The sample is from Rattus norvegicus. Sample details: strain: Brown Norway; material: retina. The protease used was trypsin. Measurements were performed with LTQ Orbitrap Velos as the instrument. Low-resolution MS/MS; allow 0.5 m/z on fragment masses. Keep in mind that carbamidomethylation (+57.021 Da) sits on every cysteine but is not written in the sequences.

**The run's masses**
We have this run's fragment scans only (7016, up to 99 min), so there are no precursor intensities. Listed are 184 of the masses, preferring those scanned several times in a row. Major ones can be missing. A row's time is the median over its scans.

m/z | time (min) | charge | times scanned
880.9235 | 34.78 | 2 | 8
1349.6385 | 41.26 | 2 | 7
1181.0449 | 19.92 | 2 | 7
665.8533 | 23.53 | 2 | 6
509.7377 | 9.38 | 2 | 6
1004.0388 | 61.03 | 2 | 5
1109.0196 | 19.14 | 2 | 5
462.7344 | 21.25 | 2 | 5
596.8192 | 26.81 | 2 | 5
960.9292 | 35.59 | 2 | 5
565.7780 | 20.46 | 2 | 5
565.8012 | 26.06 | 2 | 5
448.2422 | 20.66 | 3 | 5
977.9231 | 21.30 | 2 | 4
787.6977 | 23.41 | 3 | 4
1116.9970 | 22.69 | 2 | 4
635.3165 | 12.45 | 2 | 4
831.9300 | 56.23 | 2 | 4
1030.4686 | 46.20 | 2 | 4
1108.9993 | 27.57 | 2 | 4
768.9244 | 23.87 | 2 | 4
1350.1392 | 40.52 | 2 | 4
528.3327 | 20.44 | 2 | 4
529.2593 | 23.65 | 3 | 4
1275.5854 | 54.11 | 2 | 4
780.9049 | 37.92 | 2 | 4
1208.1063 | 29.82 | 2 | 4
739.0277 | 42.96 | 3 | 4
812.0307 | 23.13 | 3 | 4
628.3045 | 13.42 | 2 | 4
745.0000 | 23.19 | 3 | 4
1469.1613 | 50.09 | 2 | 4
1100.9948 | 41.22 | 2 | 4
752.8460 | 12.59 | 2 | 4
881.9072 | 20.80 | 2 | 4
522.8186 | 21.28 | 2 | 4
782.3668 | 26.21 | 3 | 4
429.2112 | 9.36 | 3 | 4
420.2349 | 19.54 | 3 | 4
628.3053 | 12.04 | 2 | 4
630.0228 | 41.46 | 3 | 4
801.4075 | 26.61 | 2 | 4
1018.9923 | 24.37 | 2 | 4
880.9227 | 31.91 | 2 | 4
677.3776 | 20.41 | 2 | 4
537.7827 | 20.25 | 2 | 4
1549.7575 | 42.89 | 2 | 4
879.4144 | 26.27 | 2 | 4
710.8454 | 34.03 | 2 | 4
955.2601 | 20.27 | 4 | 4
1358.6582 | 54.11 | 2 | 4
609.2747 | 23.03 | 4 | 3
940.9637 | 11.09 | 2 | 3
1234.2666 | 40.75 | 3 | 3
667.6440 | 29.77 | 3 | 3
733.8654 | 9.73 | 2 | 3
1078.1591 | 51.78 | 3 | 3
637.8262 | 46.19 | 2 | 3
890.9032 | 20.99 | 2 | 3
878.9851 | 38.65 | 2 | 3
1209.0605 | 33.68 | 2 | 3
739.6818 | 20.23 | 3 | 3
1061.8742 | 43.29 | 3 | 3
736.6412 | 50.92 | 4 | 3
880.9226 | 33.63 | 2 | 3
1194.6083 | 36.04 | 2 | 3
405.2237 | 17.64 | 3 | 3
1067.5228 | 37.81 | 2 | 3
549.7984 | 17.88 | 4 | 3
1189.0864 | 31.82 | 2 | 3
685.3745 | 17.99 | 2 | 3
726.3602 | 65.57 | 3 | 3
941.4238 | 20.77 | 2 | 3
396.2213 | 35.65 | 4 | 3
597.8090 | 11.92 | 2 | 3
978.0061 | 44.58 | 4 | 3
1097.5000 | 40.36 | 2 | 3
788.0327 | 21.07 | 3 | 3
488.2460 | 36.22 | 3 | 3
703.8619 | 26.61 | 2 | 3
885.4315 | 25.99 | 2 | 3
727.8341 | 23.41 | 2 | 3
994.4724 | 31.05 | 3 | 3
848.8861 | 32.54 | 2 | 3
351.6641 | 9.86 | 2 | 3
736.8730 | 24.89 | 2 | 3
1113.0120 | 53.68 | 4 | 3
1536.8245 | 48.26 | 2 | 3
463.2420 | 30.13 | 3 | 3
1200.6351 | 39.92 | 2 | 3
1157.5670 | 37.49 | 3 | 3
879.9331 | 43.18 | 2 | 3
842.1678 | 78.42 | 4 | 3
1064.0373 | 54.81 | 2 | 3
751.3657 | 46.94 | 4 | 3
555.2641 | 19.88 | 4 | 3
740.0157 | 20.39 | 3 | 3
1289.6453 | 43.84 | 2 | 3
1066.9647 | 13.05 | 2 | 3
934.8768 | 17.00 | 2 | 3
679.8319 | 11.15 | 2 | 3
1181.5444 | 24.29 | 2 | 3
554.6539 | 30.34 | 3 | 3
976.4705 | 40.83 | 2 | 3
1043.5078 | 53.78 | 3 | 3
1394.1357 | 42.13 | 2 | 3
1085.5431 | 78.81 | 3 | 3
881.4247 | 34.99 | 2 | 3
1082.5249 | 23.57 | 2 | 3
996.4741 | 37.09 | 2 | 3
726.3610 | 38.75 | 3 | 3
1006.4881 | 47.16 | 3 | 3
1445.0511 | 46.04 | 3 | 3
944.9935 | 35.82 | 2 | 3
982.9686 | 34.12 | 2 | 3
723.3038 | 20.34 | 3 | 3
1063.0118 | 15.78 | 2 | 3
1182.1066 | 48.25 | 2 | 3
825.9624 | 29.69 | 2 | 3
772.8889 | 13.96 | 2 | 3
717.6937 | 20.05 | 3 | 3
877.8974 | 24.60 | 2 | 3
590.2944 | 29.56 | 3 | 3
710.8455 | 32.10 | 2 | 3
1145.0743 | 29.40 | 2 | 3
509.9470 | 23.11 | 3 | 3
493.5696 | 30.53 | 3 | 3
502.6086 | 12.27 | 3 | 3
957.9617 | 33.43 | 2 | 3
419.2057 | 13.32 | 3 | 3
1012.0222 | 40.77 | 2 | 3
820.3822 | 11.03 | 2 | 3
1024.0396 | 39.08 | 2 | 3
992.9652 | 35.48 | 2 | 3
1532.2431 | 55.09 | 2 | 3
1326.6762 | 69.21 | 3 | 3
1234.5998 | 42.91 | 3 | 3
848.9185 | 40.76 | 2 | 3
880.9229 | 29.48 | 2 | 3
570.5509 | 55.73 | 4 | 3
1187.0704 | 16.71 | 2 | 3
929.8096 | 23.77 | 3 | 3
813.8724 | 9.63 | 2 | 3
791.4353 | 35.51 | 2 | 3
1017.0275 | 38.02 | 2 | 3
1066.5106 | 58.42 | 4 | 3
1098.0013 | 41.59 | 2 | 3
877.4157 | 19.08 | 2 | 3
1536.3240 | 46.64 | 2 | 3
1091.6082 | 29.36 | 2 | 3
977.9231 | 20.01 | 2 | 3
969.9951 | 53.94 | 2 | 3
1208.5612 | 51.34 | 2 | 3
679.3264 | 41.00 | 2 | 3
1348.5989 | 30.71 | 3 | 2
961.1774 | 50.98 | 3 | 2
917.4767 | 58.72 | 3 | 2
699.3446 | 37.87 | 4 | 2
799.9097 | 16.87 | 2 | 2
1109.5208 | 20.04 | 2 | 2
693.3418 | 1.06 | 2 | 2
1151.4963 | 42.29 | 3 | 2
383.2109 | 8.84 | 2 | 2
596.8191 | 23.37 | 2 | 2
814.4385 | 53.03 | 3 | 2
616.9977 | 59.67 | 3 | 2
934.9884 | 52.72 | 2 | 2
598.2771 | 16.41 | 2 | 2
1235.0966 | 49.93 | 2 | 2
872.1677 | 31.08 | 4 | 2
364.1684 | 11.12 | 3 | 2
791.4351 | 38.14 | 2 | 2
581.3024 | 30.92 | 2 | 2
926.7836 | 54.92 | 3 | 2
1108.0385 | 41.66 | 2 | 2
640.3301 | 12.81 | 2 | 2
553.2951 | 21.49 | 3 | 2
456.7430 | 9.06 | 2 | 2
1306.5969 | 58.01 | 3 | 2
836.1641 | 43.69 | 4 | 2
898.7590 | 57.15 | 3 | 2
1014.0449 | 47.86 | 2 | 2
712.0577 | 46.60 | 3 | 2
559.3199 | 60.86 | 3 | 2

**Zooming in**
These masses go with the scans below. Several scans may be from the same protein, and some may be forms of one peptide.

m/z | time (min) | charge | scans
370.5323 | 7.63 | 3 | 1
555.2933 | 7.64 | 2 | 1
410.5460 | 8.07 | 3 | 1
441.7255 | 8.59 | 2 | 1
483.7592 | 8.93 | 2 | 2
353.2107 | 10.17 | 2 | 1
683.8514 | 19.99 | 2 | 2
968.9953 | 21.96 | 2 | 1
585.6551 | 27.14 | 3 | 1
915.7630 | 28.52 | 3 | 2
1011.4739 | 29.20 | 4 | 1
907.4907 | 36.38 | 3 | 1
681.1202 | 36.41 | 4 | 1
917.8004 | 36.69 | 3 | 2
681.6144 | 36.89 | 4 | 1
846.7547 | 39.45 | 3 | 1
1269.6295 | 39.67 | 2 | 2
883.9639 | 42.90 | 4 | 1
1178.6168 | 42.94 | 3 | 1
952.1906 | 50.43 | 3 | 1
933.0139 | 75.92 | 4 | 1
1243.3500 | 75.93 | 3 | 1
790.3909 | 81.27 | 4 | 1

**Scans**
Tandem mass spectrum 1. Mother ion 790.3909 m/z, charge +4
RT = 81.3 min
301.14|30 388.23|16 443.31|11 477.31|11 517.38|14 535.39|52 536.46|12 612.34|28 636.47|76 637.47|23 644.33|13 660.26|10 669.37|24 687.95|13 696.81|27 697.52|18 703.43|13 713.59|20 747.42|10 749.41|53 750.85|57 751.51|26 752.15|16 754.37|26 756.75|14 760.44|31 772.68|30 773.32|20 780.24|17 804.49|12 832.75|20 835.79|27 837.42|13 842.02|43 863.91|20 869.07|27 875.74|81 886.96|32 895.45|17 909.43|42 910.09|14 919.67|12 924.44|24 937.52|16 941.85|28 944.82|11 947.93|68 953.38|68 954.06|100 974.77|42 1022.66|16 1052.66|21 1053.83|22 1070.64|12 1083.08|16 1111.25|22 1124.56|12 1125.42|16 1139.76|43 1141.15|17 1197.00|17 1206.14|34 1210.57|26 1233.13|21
Identified fragments: nothing assigned
Call: no reliable match

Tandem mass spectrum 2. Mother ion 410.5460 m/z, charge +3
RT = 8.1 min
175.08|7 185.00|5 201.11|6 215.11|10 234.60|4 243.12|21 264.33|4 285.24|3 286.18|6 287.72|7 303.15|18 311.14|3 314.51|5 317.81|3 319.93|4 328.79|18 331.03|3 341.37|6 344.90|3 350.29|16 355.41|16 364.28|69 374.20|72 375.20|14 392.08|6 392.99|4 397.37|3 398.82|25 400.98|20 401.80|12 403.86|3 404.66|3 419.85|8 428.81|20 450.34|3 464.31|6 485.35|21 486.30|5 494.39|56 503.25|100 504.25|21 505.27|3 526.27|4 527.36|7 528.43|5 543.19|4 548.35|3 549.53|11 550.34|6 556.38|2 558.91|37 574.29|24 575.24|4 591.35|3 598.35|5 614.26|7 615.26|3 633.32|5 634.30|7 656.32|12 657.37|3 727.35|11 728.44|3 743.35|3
Identified fragments:
175.08: y1
303.15: y2
374.20: y3
503.25: y4
574.29: y5
287.72: y5^2+
494.39: y8^2+
558.91: y9^2+
243.12: b2
527.36: b4
656.32: b5
328.79: b5^2+
727.35: b6
364.28: b6^2+
428.81: b7^2+
286.18: y2-17
355.41: b6-18^2+
215.11: a2
485.35: y8-18^2+ or y4-18
375.20: y3 13C
504.25: y4 13C
575.24: y5 13C
657.37: b5 13C
728.44: b6 13C
Call: LERQEAEAQR
Confidence: firm
Alternatives: none in contention
Source protein: Filensin (Bfsp1, Q02435)

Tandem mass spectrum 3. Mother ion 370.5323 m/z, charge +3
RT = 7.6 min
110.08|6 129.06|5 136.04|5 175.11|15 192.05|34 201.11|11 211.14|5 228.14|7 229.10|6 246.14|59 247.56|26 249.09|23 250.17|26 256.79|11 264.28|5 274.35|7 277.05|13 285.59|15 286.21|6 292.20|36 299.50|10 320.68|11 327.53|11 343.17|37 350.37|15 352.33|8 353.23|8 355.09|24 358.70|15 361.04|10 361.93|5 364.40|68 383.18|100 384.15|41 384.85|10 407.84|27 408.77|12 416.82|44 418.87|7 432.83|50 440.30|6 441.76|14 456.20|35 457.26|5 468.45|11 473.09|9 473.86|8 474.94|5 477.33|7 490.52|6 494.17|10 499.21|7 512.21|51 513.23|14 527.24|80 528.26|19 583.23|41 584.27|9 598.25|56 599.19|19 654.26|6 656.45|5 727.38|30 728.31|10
Identified fragments:
175.11: y1
246.14: y2
383.18: y3
192.05: y3^2+
512.21: y4
583.23: y5
292.20: y5^2+
654.26: y6
327.53: y6^2+
441.76: y8^2+
343.17: b3
456.20: b4
527.24: b5
264.28: b5^2+
598.25: b6
299.50: b6^2+
727.38: b7
432.83: b8^2+
468.45: b9^2+
494.17: y4-18
211.14: b2-17
256.79: y4^2+ or y7^3+
110.08: imm H
457.26: b4 13C
513.23: y4 13C
528.26: b5 13C
584.27: y5 13C
599.19: b6 13C
728.31: b7 13C
Call: ARDLAAEHAR
Confidence: firm
Alternatives: none in contention
Source protein: Filensin (Bfsp1, Q02435)

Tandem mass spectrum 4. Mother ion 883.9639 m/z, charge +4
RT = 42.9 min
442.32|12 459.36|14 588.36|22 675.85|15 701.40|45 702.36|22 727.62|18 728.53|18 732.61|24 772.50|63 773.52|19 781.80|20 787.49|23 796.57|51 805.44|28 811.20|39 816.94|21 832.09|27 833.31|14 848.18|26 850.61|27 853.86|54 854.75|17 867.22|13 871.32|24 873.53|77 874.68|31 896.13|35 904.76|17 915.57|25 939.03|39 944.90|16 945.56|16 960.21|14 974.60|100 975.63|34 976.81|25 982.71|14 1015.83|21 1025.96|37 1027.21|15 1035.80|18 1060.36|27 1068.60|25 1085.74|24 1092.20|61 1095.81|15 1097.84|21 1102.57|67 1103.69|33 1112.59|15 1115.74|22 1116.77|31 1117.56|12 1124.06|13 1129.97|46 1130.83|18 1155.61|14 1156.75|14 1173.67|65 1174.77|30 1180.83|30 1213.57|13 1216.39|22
Identified fragments:
459.36: y4
588.36: y5
701.40: y6
772.50: y7
873.53: y8
974.60: y9
1102.57: y10
1173.67: y11
1035.80: y19^2+
1092.20: y20^2+
1112.59: b10
1213.57: b11
675.85: b12^2+
732.61: b13^2+
796.57: b14^2+
832.09: b15^2+
896.13: b16^2+
960.21: b17^2+
1116.77: b20^2+
1180.83: b21^2+
1216.39: b22^2+
811.20: b22^3+
853.86: b23^3+
1129.97: b31^3+
442.32: y4-17
1155.61: y11-18
702.36: y6 13C
773.52: y7 13C
874.68: y8 13C
975.63: y9 13C
1103.69: y10 13C
1174.77: y11 13C
Call: NQLDEGREAVTHLQAQKAELQAQTTALEQAIK
Confidence: firm
Alternatives: none in contention
Source protein: Filensin (Bfsp1, Q02435)

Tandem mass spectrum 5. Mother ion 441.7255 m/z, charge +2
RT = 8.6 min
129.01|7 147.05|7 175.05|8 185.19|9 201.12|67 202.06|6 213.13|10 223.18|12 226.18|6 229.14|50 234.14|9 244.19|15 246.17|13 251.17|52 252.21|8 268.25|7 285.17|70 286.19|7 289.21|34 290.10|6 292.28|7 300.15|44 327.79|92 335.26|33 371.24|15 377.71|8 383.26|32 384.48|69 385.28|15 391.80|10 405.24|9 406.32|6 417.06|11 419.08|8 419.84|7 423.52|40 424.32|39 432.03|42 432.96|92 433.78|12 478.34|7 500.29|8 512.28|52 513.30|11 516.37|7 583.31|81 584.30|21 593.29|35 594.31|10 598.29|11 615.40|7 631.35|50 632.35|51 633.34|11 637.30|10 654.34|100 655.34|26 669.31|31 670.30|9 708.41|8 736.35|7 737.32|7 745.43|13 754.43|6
Relative to scan 3, this peptide measures about 227.14 Da lighter. Recurring here: scan 3's y1, y2, y3, y4, y5, y5^2+, y6 and y6^2+. Moved by the same mass: that scan's b4 to 229.14 (b2 here), b5 to 300.15 (b3 here), b6 to 371.24 (b4 here), b7 to 500.29 (b5 here).
Identified fragments:
175.05: y1
246.17: y2
383.26: y3
512.28: y4
583.31: y5
292.28: y5^2+
654.34: y6
327.79: y6^2+
384.48: y7^2+
229.14: b2
300.15: b3
371.24: b4
500.29: b5
637.30: b6
708.41: b7
201.12: a2
432.96: p-18^2+
513.30: y4 13C
584.30: y5 13C
655.34: y6 13C
Call: DLAAEHAR
Confidence: firm
Alternatives: none in contention
Source protein: Filensin (Bfsp1, Q02435)

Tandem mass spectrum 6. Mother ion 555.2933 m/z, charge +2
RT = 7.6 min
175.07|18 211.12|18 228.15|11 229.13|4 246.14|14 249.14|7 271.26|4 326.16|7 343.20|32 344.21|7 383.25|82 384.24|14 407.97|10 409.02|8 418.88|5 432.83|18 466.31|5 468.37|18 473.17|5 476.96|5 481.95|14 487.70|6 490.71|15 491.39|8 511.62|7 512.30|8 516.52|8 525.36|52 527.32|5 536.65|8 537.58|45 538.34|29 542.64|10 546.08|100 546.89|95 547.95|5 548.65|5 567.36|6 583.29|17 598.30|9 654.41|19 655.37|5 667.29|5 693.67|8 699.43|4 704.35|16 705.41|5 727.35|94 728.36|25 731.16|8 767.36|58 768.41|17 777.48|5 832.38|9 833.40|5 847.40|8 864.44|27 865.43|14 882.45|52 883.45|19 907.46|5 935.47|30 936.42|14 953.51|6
The same neutral mass as scan 3, at another charge and at about the same time. Recurring here: scan 3's b7, b9^2+, y1, y2, y3, y4, y5 and y6.
Identified fragments:
175.07: y1
246.14: y2
383.25: y3
512.30: y4
583.29: y5
654.41: y6
767.36: y7
882.45: y8
228.15: b2
343.20: b3
527.32: b5
598.30: b6
727.35: b7
864.44: b8
935.47: b9
468.37: b9^2+
211.12: b2-17
326.16: b3-17
847.40: b8-17
699.43: a7
907.46: a9
432.83: b8^2+ or y8-18^2+
546.08: p-18^2+
655.37: y6 13C
728.36: b7 13C
768.41: y7 13C
883.45: y8 13C
936.42: b9 13C
Call: ARDLAAEHAR
Confidence: firm
Alternatives: none in contention
Source protein: Filensin (Bfsp1, Q02435)

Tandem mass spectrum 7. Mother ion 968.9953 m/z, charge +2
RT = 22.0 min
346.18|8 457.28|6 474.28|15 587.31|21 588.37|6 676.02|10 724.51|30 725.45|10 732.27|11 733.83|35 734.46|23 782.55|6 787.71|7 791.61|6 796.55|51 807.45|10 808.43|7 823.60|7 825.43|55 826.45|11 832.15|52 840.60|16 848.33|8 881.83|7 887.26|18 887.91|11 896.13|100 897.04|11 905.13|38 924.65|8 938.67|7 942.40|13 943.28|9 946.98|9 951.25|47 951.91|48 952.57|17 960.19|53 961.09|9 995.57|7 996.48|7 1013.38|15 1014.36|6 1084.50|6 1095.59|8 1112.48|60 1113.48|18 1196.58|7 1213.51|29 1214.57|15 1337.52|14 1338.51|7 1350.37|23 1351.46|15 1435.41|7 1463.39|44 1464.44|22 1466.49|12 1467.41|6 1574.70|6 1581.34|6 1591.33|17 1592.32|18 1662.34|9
Against scan 4, the neutral mass is about 1595.85 Da lighter. Recurring here: scan 4's b10, b11, b12^2+, b13^2+, b14^2+, b15^2+ and b16^2+.
Identified fragments:
346.18: y3
474.28: y4
587.31: y5
724.51: y6
825.43: y7
924.65: y8
1337.52: y12
1466.49: y13
733.83: y13^2+
791.61: y14^2+
942.40: b8
1013.38: b9
1112.48: b10
1213.51: b11
1350.37: b12
676.02: b12^2+
1463.39: b13
732.27: b13^2+
796.55: b14^2+
832.15: b15^2+
896.13: b16^2+
457.28: y4-17
807.45: y7-18
782.55: y14-18^2+
1095.59: b10-17
1196.58: b11-17
1574.70: b14-17
1084.50: a10
960.19: p-18^2+
588.37: y5 13C
725.45: y6 13C
826.45: y7 13C
943.28: b8 13C
1014.36: b9 13C
1113.48: b10 13C
1214.57: b11 13C
1338.51: y12 13C
1351.46: b12 13C
1464.44: b13 13C
1467.41: y13 13C
Call: NQLDEGREAVTHLQAQK
Confidence: firm
Alternatives: none in contention
Source protein: Filensin (Bfsp1, Q02435)

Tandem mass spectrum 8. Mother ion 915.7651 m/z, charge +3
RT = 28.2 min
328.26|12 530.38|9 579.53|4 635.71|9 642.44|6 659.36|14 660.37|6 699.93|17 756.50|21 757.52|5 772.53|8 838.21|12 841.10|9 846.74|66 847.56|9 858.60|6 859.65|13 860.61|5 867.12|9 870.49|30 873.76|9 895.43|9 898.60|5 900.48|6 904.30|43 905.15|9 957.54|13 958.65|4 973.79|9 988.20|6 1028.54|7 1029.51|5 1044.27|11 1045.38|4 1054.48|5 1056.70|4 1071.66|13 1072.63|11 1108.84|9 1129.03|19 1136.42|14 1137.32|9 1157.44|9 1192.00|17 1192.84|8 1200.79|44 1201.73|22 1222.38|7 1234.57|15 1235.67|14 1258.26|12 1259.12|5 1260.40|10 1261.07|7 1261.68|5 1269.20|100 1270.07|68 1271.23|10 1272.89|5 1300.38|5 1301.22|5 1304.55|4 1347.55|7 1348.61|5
Identified fragments:
530.38: y4
659.36: y5
772.53: y6
900.48: y7
957.54: y8
1071.66: y9
1234.57: y10
1347.55: y11
859.65: y14^2+
1136.42: y18^2+
1200.79: y19^2+
1269.20: y20^2+
846.74: y20^3+
1304.55: y21^2+
870.49: y21^3+
1157.44: b9
635.71: b10^2+
699.93: b11^2+
756.50: b12^2+
838.21: b13^2+
1044.27: b17^2+
1108.84: b18^2+
1300.38: b21^2+
867.12: b21^3+
642.44: y5-17
1054.48: y9-17
328.26: b3-18
660.37: y5 13C
958.65: y8 13C
1072.63: y9 13C
1235.67: y10 13C
1348.61: y11 13C
Call: HAHECYDDEIQLYNGQIENLRK
Confidence: firm
Alternatives: none in contention
Source protein: Filensin (Bfsp1, Q02435)

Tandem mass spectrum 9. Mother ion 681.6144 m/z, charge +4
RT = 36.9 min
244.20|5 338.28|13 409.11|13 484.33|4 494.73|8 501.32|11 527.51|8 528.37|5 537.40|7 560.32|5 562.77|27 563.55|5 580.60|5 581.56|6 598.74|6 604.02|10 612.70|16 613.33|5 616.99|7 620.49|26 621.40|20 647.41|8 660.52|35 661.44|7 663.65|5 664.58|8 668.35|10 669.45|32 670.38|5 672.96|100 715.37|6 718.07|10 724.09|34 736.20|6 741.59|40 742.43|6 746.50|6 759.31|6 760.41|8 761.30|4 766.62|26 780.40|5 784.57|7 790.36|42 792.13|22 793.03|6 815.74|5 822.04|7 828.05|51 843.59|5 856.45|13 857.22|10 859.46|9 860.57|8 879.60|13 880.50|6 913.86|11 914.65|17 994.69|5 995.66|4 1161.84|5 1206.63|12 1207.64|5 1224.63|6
Identified fragments:
244.20: y2
501.32: y4
715.37: y6
843.59: y7
527.51: y9^2+
620.49: y11^2+
741.59: y13^2+
792.13: y14^2+
856.45: y15^2+
913.86: y16^2+
724.09: y19^3+
766.62: y20^3+
790.36: y21^3+
828.05: y22^3+
484.33: y4-17
338.28: b3-18
409.11: b4-18
537.40: b5-18
780.40: b7-18
879.60: b8-18
1224.63: b11-18
669.45: b12-18^2+
Call: EIIAQDKVDETLEDAPLKTLQEPK
Confidence: firm
Alternatives: none in contention
Source protein: Filensin (Bfsp1, Q02435)

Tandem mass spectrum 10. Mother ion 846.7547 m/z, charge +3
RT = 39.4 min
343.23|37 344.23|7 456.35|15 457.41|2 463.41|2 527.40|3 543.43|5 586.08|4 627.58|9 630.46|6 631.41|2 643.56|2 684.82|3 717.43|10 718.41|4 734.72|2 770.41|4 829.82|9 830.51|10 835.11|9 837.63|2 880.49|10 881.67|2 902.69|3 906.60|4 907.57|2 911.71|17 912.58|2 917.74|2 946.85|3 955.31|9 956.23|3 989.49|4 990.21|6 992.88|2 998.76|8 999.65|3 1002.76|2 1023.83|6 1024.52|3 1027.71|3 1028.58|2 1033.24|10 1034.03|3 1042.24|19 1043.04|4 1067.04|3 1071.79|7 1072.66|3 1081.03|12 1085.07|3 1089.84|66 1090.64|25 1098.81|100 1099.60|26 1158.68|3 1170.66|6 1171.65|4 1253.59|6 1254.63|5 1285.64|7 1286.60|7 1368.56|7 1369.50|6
Identified fragments:
343.23: y3
456.35: y4
543.43: y5
630.46: y6
717.43: y7
880.49: y8
1253.59: y11
627.58: y11^2+
684.82: y12^2+
463.41: b4
1170.66: b11
586.08: b11^2+
1285.64: b12
829.82: b15^2+
911.71: b16^2+
955.31: b17^2+
998.76: b18^2+
1042.24: b19^2+
1098.81: b20^2+
906.60: b9-18
1033.24: b19-18^2+
1089.84: b20-18^2+
457.41: y4 13C
631.41: y6 13C
718.41: y7 13C
881.67: y8 13C
907.57: b9-18 13C
1171.65: b11 13C
1254.63: y11 13C
1286.60: b12 13C
Call: HILVTGESSFVDPEFYSSSIPAR
Confidence: firm
Alternatives: none in contention
Source protein: Filensin (Bfsp1, Q02435)

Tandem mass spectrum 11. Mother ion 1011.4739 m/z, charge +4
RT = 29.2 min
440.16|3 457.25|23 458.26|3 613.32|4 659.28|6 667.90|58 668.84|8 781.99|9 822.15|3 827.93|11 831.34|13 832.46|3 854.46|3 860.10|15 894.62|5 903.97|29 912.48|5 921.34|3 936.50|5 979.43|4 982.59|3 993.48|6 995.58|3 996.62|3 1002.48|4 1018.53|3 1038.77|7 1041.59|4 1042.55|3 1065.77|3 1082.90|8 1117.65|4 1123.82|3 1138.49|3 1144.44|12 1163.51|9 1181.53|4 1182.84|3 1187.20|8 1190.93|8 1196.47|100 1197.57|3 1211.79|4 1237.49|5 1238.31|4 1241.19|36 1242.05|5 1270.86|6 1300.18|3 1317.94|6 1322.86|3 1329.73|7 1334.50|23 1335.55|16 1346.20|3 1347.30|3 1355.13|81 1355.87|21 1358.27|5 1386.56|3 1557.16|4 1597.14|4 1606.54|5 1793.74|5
Identified fragments:
457.25: y4
613.32: y6
912.48: y9
1041.59: y10
1237.49: y12
1334.50: y13
667.90: y13^2+
781.99: y15^2+
1241.19: b24^2+
827.93: b24^3+
860.10: b25^3+
1355.13: b26^2+
903.97: b26^3+
1144.44: b33^3+
1163.51: b34^3+
1793.74: b35^2+
1196.47: b35^3+
440.16: y4-17
458.26: y4 13C
1042.55: y10 13C
1238.31: y12 13C
1335.55: y13 13C
Call: GGVVVSIEEDSMHHDGHVEPSPGQPMPPVENGQGVPQGR
Confidence: good
Alternatives: none in contention
Source protein: Filensin (Bfsp1, Q02435)

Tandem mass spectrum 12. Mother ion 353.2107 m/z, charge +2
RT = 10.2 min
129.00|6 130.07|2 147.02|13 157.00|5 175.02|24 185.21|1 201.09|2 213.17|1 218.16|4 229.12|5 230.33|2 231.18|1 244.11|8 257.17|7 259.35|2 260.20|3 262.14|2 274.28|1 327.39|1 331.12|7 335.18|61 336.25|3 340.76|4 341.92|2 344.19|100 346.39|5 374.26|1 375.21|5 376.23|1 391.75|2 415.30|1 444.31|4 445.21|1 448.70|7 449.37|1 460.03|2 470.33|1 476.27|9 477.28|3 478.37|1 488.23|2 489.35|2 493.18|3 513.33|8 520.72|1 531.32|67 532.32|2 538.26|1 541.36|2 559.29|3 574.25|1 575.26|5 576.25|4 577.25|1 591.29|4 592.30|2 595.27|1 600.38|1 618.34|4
Identified fragments:
218.16: y2
331.12: y3
444.31: y4
531.32: y5
618.34: y6
175.02: b2
262.14: b3
375.21: b4
488.23: b5
559.29: b6
129.00: y1-18
513.33: y5-18
157.00: b2-18
244.11: b3-18
147.02: a2 or y1
344.19: p-18^2+
376.23: b4 13C
445.21: y4 13C
532.32: y5 13C
Call: SSSLLAK
Confidence: firm
Alternatives: none in contention
Source protein: Filensin (Bfsp1, Q02435) (or a close relative)

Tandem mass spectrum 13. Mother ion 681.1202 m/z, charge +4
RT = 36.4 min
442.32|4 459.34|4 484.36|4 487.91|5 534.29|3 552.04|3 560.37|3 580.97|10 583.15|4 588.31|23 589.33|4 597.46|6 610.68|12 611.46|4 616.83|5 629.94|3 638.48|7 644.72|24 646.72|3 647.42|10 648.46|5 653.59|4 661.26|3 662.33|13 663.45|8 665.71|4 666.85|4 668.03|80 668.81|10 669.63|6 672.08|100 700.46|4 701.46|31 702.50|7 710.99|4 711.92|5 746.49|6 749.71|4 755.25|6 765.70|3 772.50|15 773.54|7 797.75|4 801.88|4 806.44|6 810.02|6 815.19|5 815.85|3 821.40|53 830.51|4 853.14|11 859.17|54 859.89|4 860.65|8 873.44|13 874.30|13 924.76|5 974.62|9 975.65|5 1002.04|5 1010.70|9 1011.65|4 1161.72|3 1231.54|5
Identified fragments:
459.34: y4
588.31: y5
701.46: y6
772.50: y7
873.44: y8
974.62: y9
810.02: b15^2+
1010.70: b19^2+
821.40: b23^3+
859.17: b24^3+
442.32: y4-17
853.14: b24-18^3+ or b24-17^3+
702.50: y6 13C
773.54: y7 13C
975.65: y9 13C
Call: EAVTHLQAQKAELQAQTTALEQAIK via the M+1 peak
Confidence: firm
Alternatives: none in contention
Source protein: Filensin (Bfsp1, Q02435)

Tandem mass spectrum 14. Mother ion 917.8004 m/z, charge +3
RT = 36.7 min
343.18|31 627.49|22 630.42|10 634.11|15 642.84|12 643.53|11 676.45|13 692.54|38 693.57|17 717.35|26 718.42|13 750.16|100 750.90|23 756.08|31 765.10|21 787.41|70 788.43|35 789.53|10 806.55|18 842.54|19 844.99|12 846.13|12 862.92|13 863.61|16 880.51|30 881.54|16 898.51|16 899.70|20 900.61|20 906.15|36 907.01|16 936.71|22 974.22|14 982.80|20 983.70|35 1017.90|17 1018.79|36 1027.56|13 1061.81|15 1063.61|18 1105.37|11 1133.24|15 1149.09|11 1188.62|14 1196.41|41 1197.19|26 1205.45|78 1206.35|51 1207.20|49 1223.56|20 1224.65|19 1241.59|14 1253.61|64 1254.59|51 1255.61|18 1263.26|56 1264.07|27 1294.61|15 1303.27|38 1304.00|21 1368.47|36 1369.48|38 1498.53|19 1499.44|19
Relative to scan 10, this peptide measures about 213.14 Da heavier. The peaks in common include scan 10's y3, y6, y7, y8, y11 and y11^2+. Moved by the same mass, divided by the ion's charge: that scan's b4 to 676.45 (b6 here), b11^2+ to 692.54 (b13^2+ here), b15^2+ to 936.71 (b17^2+ here), b16^2+ to 1017.90 (b18^2+ here), b17^2+ to 1061.81 (b19^2+ here).
Identified fragments:
343.18: y3
630.42: y6
717.35: y7
880.51: y8
1027.56: y9
1253.61: y11
627.49: y11^2+
676.45: b6
642.84: b12^2+
692.54: b13^2+
750.16: b14^2+
862.92: b16^2+
936.71: b17^2+
1017.90: b18^2+
1061.81: b19^2+
1105.37: b20^2+
1205.45: b22^2+
842.54: y15-18^2+
718.42: y7 13C
881.54: y8 13C
1254.59: y11 13C
Call: GRHILVTGESSFVDPEFYSSSIPAR
Confidence: good
Alternatives: none in contention
Source protein: Filensin (Bfsp1, Q02435)

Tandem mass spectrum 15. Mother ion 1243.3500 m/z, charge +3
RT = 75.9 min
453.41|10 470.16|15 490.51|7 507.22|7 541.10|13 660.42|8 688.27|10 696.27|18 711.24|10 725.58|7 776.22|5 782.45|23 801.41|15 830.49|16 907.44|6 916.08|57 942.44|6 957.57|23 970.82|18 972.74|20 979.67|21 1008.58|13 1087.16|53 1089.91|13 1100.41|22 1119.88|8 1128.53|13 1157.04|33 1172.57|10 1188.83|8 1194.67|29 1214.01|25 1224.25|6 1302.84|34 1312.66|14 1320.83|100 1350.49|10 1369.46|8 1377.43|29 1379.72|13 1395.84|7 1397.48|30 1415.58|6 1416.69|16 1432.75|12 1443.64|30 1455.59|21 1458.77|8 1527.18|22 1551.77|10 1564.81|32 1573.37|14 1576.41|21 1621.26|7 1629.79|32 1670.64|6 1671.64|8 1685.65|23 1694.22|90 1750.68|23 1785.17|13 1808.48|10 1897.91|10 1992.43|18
Identified fragments:
907.44: y8
801.41: y15^2+
916.08: y17^2+
972.74: y18^2+
1157.04: y21^2+
1214.01: y22^2+
1320.83: y24^2+
1377.43: y25^2+
1458.77: y26^2+
1573.37: y28^2+
1629.79: y29^2+
1087.16: y29^3+
1694.22: y30^2+
470.16: b4
711.24: b6
1302.84: b11
1785.17: b15
1897.91: b16
1416.69: y13-17
1685.65: y30-18^2+
957.57: b8-18
1172.57: b10-17
1564.81: y28-18^2+ or y28-17^2+
Call: NLLEIQTYITILQQIIQTAPQVSLVTGGMREEK
Confidence: firm
Alternatives: none in contention
Source protein: Filensin (Bfsp1, Q02435)

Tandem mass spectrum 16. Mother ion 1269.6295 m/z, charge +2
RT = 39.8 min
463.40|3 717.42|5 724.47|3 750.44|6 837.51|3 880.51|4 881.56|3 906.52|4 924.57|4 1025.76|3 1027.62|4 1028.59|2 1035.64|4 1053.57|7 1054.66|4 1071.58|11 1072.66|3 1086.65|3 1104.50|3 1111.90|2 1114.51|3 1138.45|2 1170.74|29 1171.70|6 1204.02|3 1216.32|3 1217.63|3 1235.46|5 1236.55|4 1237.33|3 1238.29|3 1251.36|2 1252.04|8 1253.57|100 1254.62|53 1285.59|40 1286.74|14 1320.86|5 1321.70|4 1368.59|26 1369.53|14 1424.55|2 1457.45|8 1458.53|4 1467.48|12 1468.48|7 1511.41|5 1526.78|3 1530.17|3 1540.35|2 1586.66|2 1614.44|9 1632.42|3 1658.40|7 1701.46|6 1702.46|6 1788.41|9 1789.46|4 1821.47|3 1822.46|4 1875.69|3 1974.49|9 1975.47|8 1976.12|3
Same neutral mass as scan 10, in a different charge state and at about the same time. The peaks in common include scan 10's b11, b12 and y11.
Identified fragments:
1253.57: y11
1368.59: y12
1467.48: y13
1614.44: y14
1701.46: y15
1788.41: y16
1974.49: y18
1071.58: b10
1170.74: b11
1285.59: b12
1511.41: b14
1658.40: b15
1821.47: b16
1235.46: y11-18
1072.66: b10 13C
1171.70: b11 13C
1236.55: y11-18 13C
1254.62: y11 13C
1286.74: b12 13C
1369.53: y12 13C
1468.48: y13 13C
1702.46: y15 13C
1789.46: y16 13C
1822.46: b16 13C
1975.47: y18 13C
Call: HILVTGESSFVDPEFYSSSIPAR
Confidence: firm
Alternatives: none in contention
Source protein: Filensin (Bfsp1, Q02435)

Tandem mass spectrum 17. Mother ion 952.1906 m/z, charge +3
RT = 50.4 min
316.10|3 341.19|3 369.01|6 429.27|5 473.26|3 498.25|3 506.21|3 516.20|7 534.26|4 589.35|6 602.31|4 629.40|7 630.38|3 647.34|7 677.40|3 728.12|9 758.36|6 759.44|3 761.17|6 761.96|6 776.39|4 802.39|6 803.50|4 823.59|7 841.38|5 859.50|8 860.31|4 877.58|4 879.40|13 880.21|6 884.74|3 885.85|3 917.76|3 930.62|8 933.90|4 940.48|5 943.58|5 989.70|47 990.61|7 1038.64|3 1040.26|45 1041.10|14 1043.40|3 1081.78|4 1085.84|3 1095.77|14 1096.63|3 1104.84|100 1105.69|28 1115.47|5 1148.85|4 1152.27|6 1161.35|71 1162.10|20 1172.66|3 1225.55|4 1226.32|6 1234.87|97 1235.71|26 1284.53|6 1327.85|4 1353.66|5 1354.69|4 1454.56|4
Identified fragments:
1353.66: y14
677.40: y14^2+
728.12: y15^2+
884.74: y18^2+
989.70: y20^2+
1040.26: y21^2+
1104.84: y22^2+
1161.35: y23^2+
1234.87: y24^2+
1327.85: y26^2+
534.26: b5
647.34: b6
776.39: b7
877.58: b8
940.48: b18^2+
429.27: y4-18
1095.77: y22-18^2+
758.36: b7-18
859.50: b8-18
759.44: b7-18 13C
860.31: b8-18 13C
Call: LSSVFIETPISLITPSHGASLSLGSNVK
Confidence: good
Alternatives: none in contention
Source protein: Filensin (Bfsp1, Q02435)

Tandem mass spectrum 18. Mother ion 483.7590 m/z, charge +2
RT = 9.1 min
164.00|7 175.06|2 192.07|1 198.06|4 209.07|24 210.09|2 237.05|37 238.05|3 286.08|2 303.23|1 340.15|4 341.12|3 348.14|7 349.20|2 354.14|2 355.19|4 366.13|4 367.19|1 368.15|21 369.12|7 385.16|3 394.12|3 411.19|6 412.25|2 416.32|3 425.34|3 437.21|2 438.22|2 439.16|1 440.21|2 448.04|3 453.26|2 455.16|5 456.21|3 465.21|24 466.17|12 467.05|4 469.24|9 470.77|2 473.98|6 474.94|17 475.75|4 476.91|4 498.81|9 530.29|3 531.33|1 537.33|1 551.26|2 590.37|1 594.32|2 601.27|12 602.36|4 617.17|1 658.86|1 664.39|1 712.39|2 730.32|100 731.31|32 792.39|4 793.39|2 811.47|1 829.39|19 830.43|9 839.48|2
Identified fragments:
175.06: y1
416.32: y3
530.29: y4
601.27: y5
730.32: y6
829.39: y7
237.05: b2
366.13: b3
437.21: b4
792.39: b7
286.08: y2-17
348.14: b3-18
209.07: a2
474.94: p-18^2+
367.19: b3 13C
531.33: y4 13C
602.36: y5 13C
731.31: y6 13C
793.39: b7 13C
830.43: y7 13C
Call: HVEANLQR
Confidence: firm
Alternatives: none in contention
Source protein: Filensin (Bfsp1, Q02435)

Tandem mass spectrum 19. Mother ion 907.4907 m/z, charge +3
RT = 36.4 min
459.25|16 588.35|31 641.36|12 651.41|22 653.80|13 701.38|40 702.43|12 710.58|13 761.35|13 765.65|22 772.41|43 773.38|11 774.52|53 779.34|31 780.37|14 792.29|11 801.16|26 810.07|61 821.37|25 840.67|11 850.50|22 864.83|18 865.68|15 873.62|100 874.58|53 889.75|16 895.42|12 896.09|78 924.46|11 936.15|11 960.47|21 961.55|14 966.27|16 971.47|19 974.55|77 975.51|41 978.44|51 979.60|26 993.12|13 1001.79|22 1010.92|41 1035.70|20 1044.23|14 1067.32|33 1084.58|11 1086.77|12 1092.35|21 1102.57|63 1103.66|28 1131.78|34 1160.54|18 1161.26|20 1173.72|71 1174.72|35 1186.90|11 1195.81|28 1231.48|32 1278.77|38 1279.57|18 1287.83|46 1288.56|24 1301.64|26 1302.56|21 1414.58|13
Against scan 4, this peptide measures about 812.38 Da lighter. The peaks in common include that scan's y5, y6, y7, y9, y10, y11, y19^2+ and y20^2+. Moved by the same mass, divided by the ion's charge: that scan's b20^2+ to 710.58 (b13^2+ here), b21^2+ to 774.52 (b14^2+ here), b22^2+ to 810.07 (b15^2+ here).
Identified fragments:
459.25: y4
588.35: y5
701.38: y6
772.41: y7
974.55: y9
1102.57: y10
1173.72: y11
1301.64: y12
936.15: y17^2+
971.47: y18^2+
1035.70: y19^2+
1092.35: y20^2+
779.34: b7
850.50: b8
978.44: b9
653.80: b12^2+
710.58: b13^2+
774.52: b14^2+
810.07: b15^2+
924.46: b17^2+
1010.92: b19^2+
1067.32: b20^2+
1131.78: b21^2+
1195.81: b22^2+
1231.48: b23^2+
821.37: b23^3+
1287.83: b24^2+
1084.58: y10-18
761.35: b7-18
960.47: b9-18
1278.77: b24-18^2+
651.41: y12^2+ or b6
864.83: y24^3+ or b16-18^2+
873.62: y8 or b16^2+
1160.54: b11-17 or y21^2+
702.43: y6 13C
773.38: y7 13C
780.37: b7 13C
961.55: b9-18 13C
975.51: y9 13C
979.60: b9 13C
1103.66: y10 13C
1174.72: y11 13C
1302.56: y12 13C
Call: EAVTHLQAQKAELQAQTTALEQAIK
Confidence: firm
Alternatives: none in contention
Source protein: Filensin (Bfsp1, Q02435)

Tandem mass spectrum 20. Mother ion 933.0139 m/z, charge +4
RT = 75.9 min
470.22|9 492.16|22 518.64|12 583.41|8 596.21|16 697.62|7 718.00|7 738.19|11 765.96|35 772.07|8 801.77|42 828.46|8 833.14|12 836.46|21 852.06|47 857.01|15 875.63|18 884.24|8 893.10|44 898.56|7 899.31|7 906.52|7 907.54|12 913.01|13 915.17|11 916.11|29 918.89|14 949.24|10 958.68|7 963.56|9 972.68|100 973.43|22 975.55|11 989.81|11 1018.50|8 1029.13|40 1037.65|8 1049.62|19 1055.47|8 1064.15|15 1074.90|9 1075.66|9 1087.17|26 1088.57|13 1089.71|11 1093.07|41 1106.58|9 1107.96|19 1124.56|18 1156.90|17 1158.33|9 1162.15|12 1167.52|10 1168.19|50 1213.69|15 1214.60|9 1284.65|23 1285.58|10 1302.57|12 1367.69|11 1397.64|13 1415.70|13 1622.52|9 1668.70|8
Identified fragments:
907.54: y8
801.77: y15^2+
852.06: y16^2+
916.11: y17^2+
972.68: y18^2+
1029.13: y19^2+
1093.07: y20^2+
772.07: y21^3+
1213.69: y22^2+
918.89: y25^3+
1049.62: y28^3+
1087.17: y29^3+
470.22: b4
583.41: b5
975.55: b8
1088.57: b9
1302.57: b11
893.10: b15^2+
1064.15: b18^2+
963.56: y18-18^2+
958.68: b8-17
1284.65: b11-18
765.96: y14^2+ or y21-18^3+
1415.70: b12 or y13-18
1089.71: b9 13C
1285.58: b11-18 13C
Call: NLLEIQTYITILQQIIQTAPQVSLVTGGMREEK via the M+1 peak
Confidence: good
Alternatives: none in contention
Source protein: Filensin (Bfsp1, Q02435)

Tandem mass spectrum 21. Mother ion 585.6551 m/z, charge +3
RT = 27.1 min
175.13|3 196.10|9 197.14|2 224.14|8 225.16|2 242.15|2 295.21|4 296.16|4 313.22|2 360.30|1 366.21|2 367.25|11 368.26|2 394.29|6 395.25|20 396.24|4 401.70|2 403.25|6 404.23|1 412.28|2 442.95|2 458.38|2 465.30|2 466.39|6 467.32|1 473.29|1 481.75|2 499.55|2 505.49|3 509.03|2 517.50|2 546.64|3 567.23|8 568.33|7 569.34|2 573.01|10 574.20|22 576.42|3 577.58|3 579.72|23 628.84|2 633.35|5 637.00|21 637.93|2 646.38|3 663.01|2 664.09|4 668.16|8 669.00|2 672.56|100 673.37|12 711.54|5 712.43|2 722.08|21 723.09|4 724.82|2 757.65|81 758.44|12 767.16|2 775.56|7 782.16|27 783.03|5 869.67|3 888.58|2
Identified fragments:
175.13: y1
403.25: y3
646.38: y5
458.38: y7^2+
509.03: y8^2+
573.01: y9^2+
637.00: y10^2+
672.56: y11^2+
722.08: y12^2+
757.65: y13^2+
412.28: b4
224.14: b2-18
295.21: b3-18
394.29: b4-18
395.25: b4-17
465.30: b5-18
782.16: b14-18^2+
579.72: p-18^3+
396.24: b4-17 13C
404.23: y3 13C
Call: QLAVAQQTLRNELDR
Confidence: firm
Alternatives: none in contention
Source protein: Filensin (Bfsp1, Q02435)

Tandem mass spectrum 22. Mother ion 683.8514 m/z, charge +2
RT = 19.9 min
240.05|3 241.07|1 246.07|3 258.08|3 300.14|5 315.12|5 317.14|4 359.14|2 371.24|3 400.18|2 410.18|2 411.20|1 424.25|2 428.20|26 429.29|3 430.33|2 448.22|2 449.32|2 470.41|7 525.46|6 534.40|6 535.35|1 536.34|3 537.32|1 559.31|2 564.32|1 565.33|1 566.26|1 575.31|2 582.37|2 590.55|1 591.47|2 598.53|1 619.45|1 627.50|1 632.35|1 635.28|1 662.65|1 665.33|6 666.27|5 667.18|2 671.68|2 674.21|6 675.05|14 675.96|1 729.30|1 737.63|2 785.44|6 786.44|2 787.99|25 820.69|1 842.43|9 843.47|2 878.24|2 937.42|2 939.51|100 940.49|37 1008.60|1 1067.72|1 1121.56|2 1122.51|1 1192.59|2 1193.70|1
Identified fragments:
246.07: y2
359.14: y3
559.31: y5
785.44: y7
842.43: y8
939.51: y9
470.41: y9^2+
534.40: y10^2+
300.14: b3
428.20: b4
582.37: b6
410.18: b4-18
400.18: a4
675.05: p-18^2+
429.29: b4 13C
786.44: y7 13C
843.47: y8 13C
940.49: y9 13C
Call: LGEQPGPEEALAR
Confidence: firm
Alternatives: none in contention
Source protein: Filensin (Bfsp1, Q02435)

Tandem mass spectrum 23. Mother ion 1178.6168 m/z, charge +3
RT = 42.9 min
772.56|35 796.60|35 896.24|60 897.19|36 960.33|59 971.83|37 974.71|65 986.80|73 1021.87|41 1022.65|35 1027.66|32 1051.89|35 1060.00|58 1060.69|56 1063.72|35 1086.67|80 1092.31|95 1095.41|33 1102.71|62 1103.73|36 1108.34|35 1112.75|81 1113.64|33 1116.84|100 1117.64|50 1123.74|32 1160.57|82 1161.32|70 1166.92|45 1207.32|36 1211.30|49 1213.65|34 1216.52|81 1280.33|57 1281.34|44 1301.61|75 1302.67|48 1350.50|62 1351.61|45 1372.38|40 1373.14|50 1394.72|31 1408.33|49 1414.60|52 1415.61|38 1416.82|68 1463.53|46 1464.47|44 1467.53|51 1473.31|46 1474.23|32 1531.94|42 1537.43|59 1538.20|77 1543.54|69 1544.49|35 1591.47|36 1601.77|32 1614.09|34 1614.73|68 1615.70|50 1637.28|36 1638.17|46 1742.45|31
Identified fragments:
1102.71: y10
1301.61: y12
1414.60: y13
1543.54: y14
1614.73: y15
971.83: y18^2+
1092.31: y20^2+
1160.57: y21^2+
1211.30: y22^2+
1467.53: y27^2+
1531.94: y28^2+
1350.50: b12
1463.53: b13
1116.84: b20^2+
1280.33: b23^2+
1416.82: b26^2+
1473.31: b27^2+
1601.77: b29^2+
1637.28: b30^2+
772.56: y7 or y14^2+
1060.00: b19^2+ or y29^3+
1103.73: y10 13C
1302.67: y12 13C
1351.61: b12 13C
1415.61: y13 13C
1464.47: b13 13C
1544.49: y14 13C
1615.70: y15 13C
Call: NQLDEGREAVTHLQAQKAELQAQTTALEQAIK via the M+1 peak
Confidence: firm
Alternatives: none in contention
Source protein: Filensin (Bfsp1, Q02435)

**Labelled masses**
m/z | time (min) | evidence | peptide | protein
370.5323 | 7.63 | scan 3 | ARDLAAEHAR | Bfsp1
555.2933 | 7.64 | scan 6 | ARDLAAEHAR | Bfsp1
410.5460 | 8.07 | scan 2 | LERQEAEAQR | Bfsp1
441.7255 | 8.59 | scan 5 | DLAAEHAR | Bfsp1
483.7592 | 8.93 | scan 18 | HVEANLQR | Bfsp1
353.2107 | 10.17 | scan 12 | SSSLLAK | Bfsp1 (or a close relative)
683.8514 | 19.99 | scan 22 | LGEQPGPEEALAR | Bfsp1
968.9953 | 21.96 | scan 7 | NQLDEGREAVTHLQAQK | Bfsp1
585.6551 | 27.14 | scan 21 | QLAVAQQTLRNELDR | Bfsp1
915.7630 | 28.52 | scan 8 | HAHECYDDEIQLYNGQIENLRK | Bfsp1
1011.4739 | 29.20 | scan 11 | GGVVVSIEEDSMHHDGHVEPSPGQPMPPVENGQGVPQGR | Bfsp1
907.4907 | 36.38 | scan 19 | EAVTHLQAQKAELQAQTTALEQAIK | Bfsp1
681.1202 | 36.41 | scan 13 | EAVTHLQAQKAELQAQTTALEQAIK via the M+1 peak | Bfsp1
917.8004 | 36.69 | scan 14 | GRHILVTGESSFVDPEFYSSSIPAR | Bfsp1
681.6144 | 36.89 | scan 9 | EIIAQDKVDETLEDAPLKTLQEPK | Bfsp1
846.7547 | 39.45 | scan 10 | HILVTGESSFVDPEFYSSSIPAR | Bfsp1
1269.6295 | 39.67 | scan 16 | HILVTGESSFVDPEFYSSSIPAR | Bfsp1
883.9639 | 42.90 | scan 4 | NQLDEGREAVTHLQAQKAELQAQTTALEQAIK | Bfsp1
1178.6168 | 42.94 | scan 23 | NQLDEGREAVTHLQAQKAELQAQTTALEQAIK via the M+1 peak | Bfsp1
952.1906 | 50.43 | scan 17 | LSSVFIETPISLITPSHGASLSLGSNVK | Bfsp1
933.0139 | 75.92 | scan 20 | NLLEIQTYITILQQIIQTAPQVSLVTGGMREEK via the M+1 peak | Bfsp1
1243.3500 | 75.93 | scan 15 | NLLEIQTYITILQQIIQTAPQVSLVTGGMREEK | Bfsp1
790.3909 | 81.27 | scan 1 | unknown | -

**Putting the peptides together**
- Scans 2, 3, 4, 5, 6, 7, 8, 9, 10, 11, 12, 13, 14, 15, 16, 17, 18, 19, 20, 21, 22 and 23: 17 peptides of Filensin (Bfsp1, Q02435). These scans cover residues 71-111, 172-204, 216-269, 287-301, 313-340, 368-391, 463-526 and 600-606 of its 617 residues. 1 of the peptides could also come from a close relative.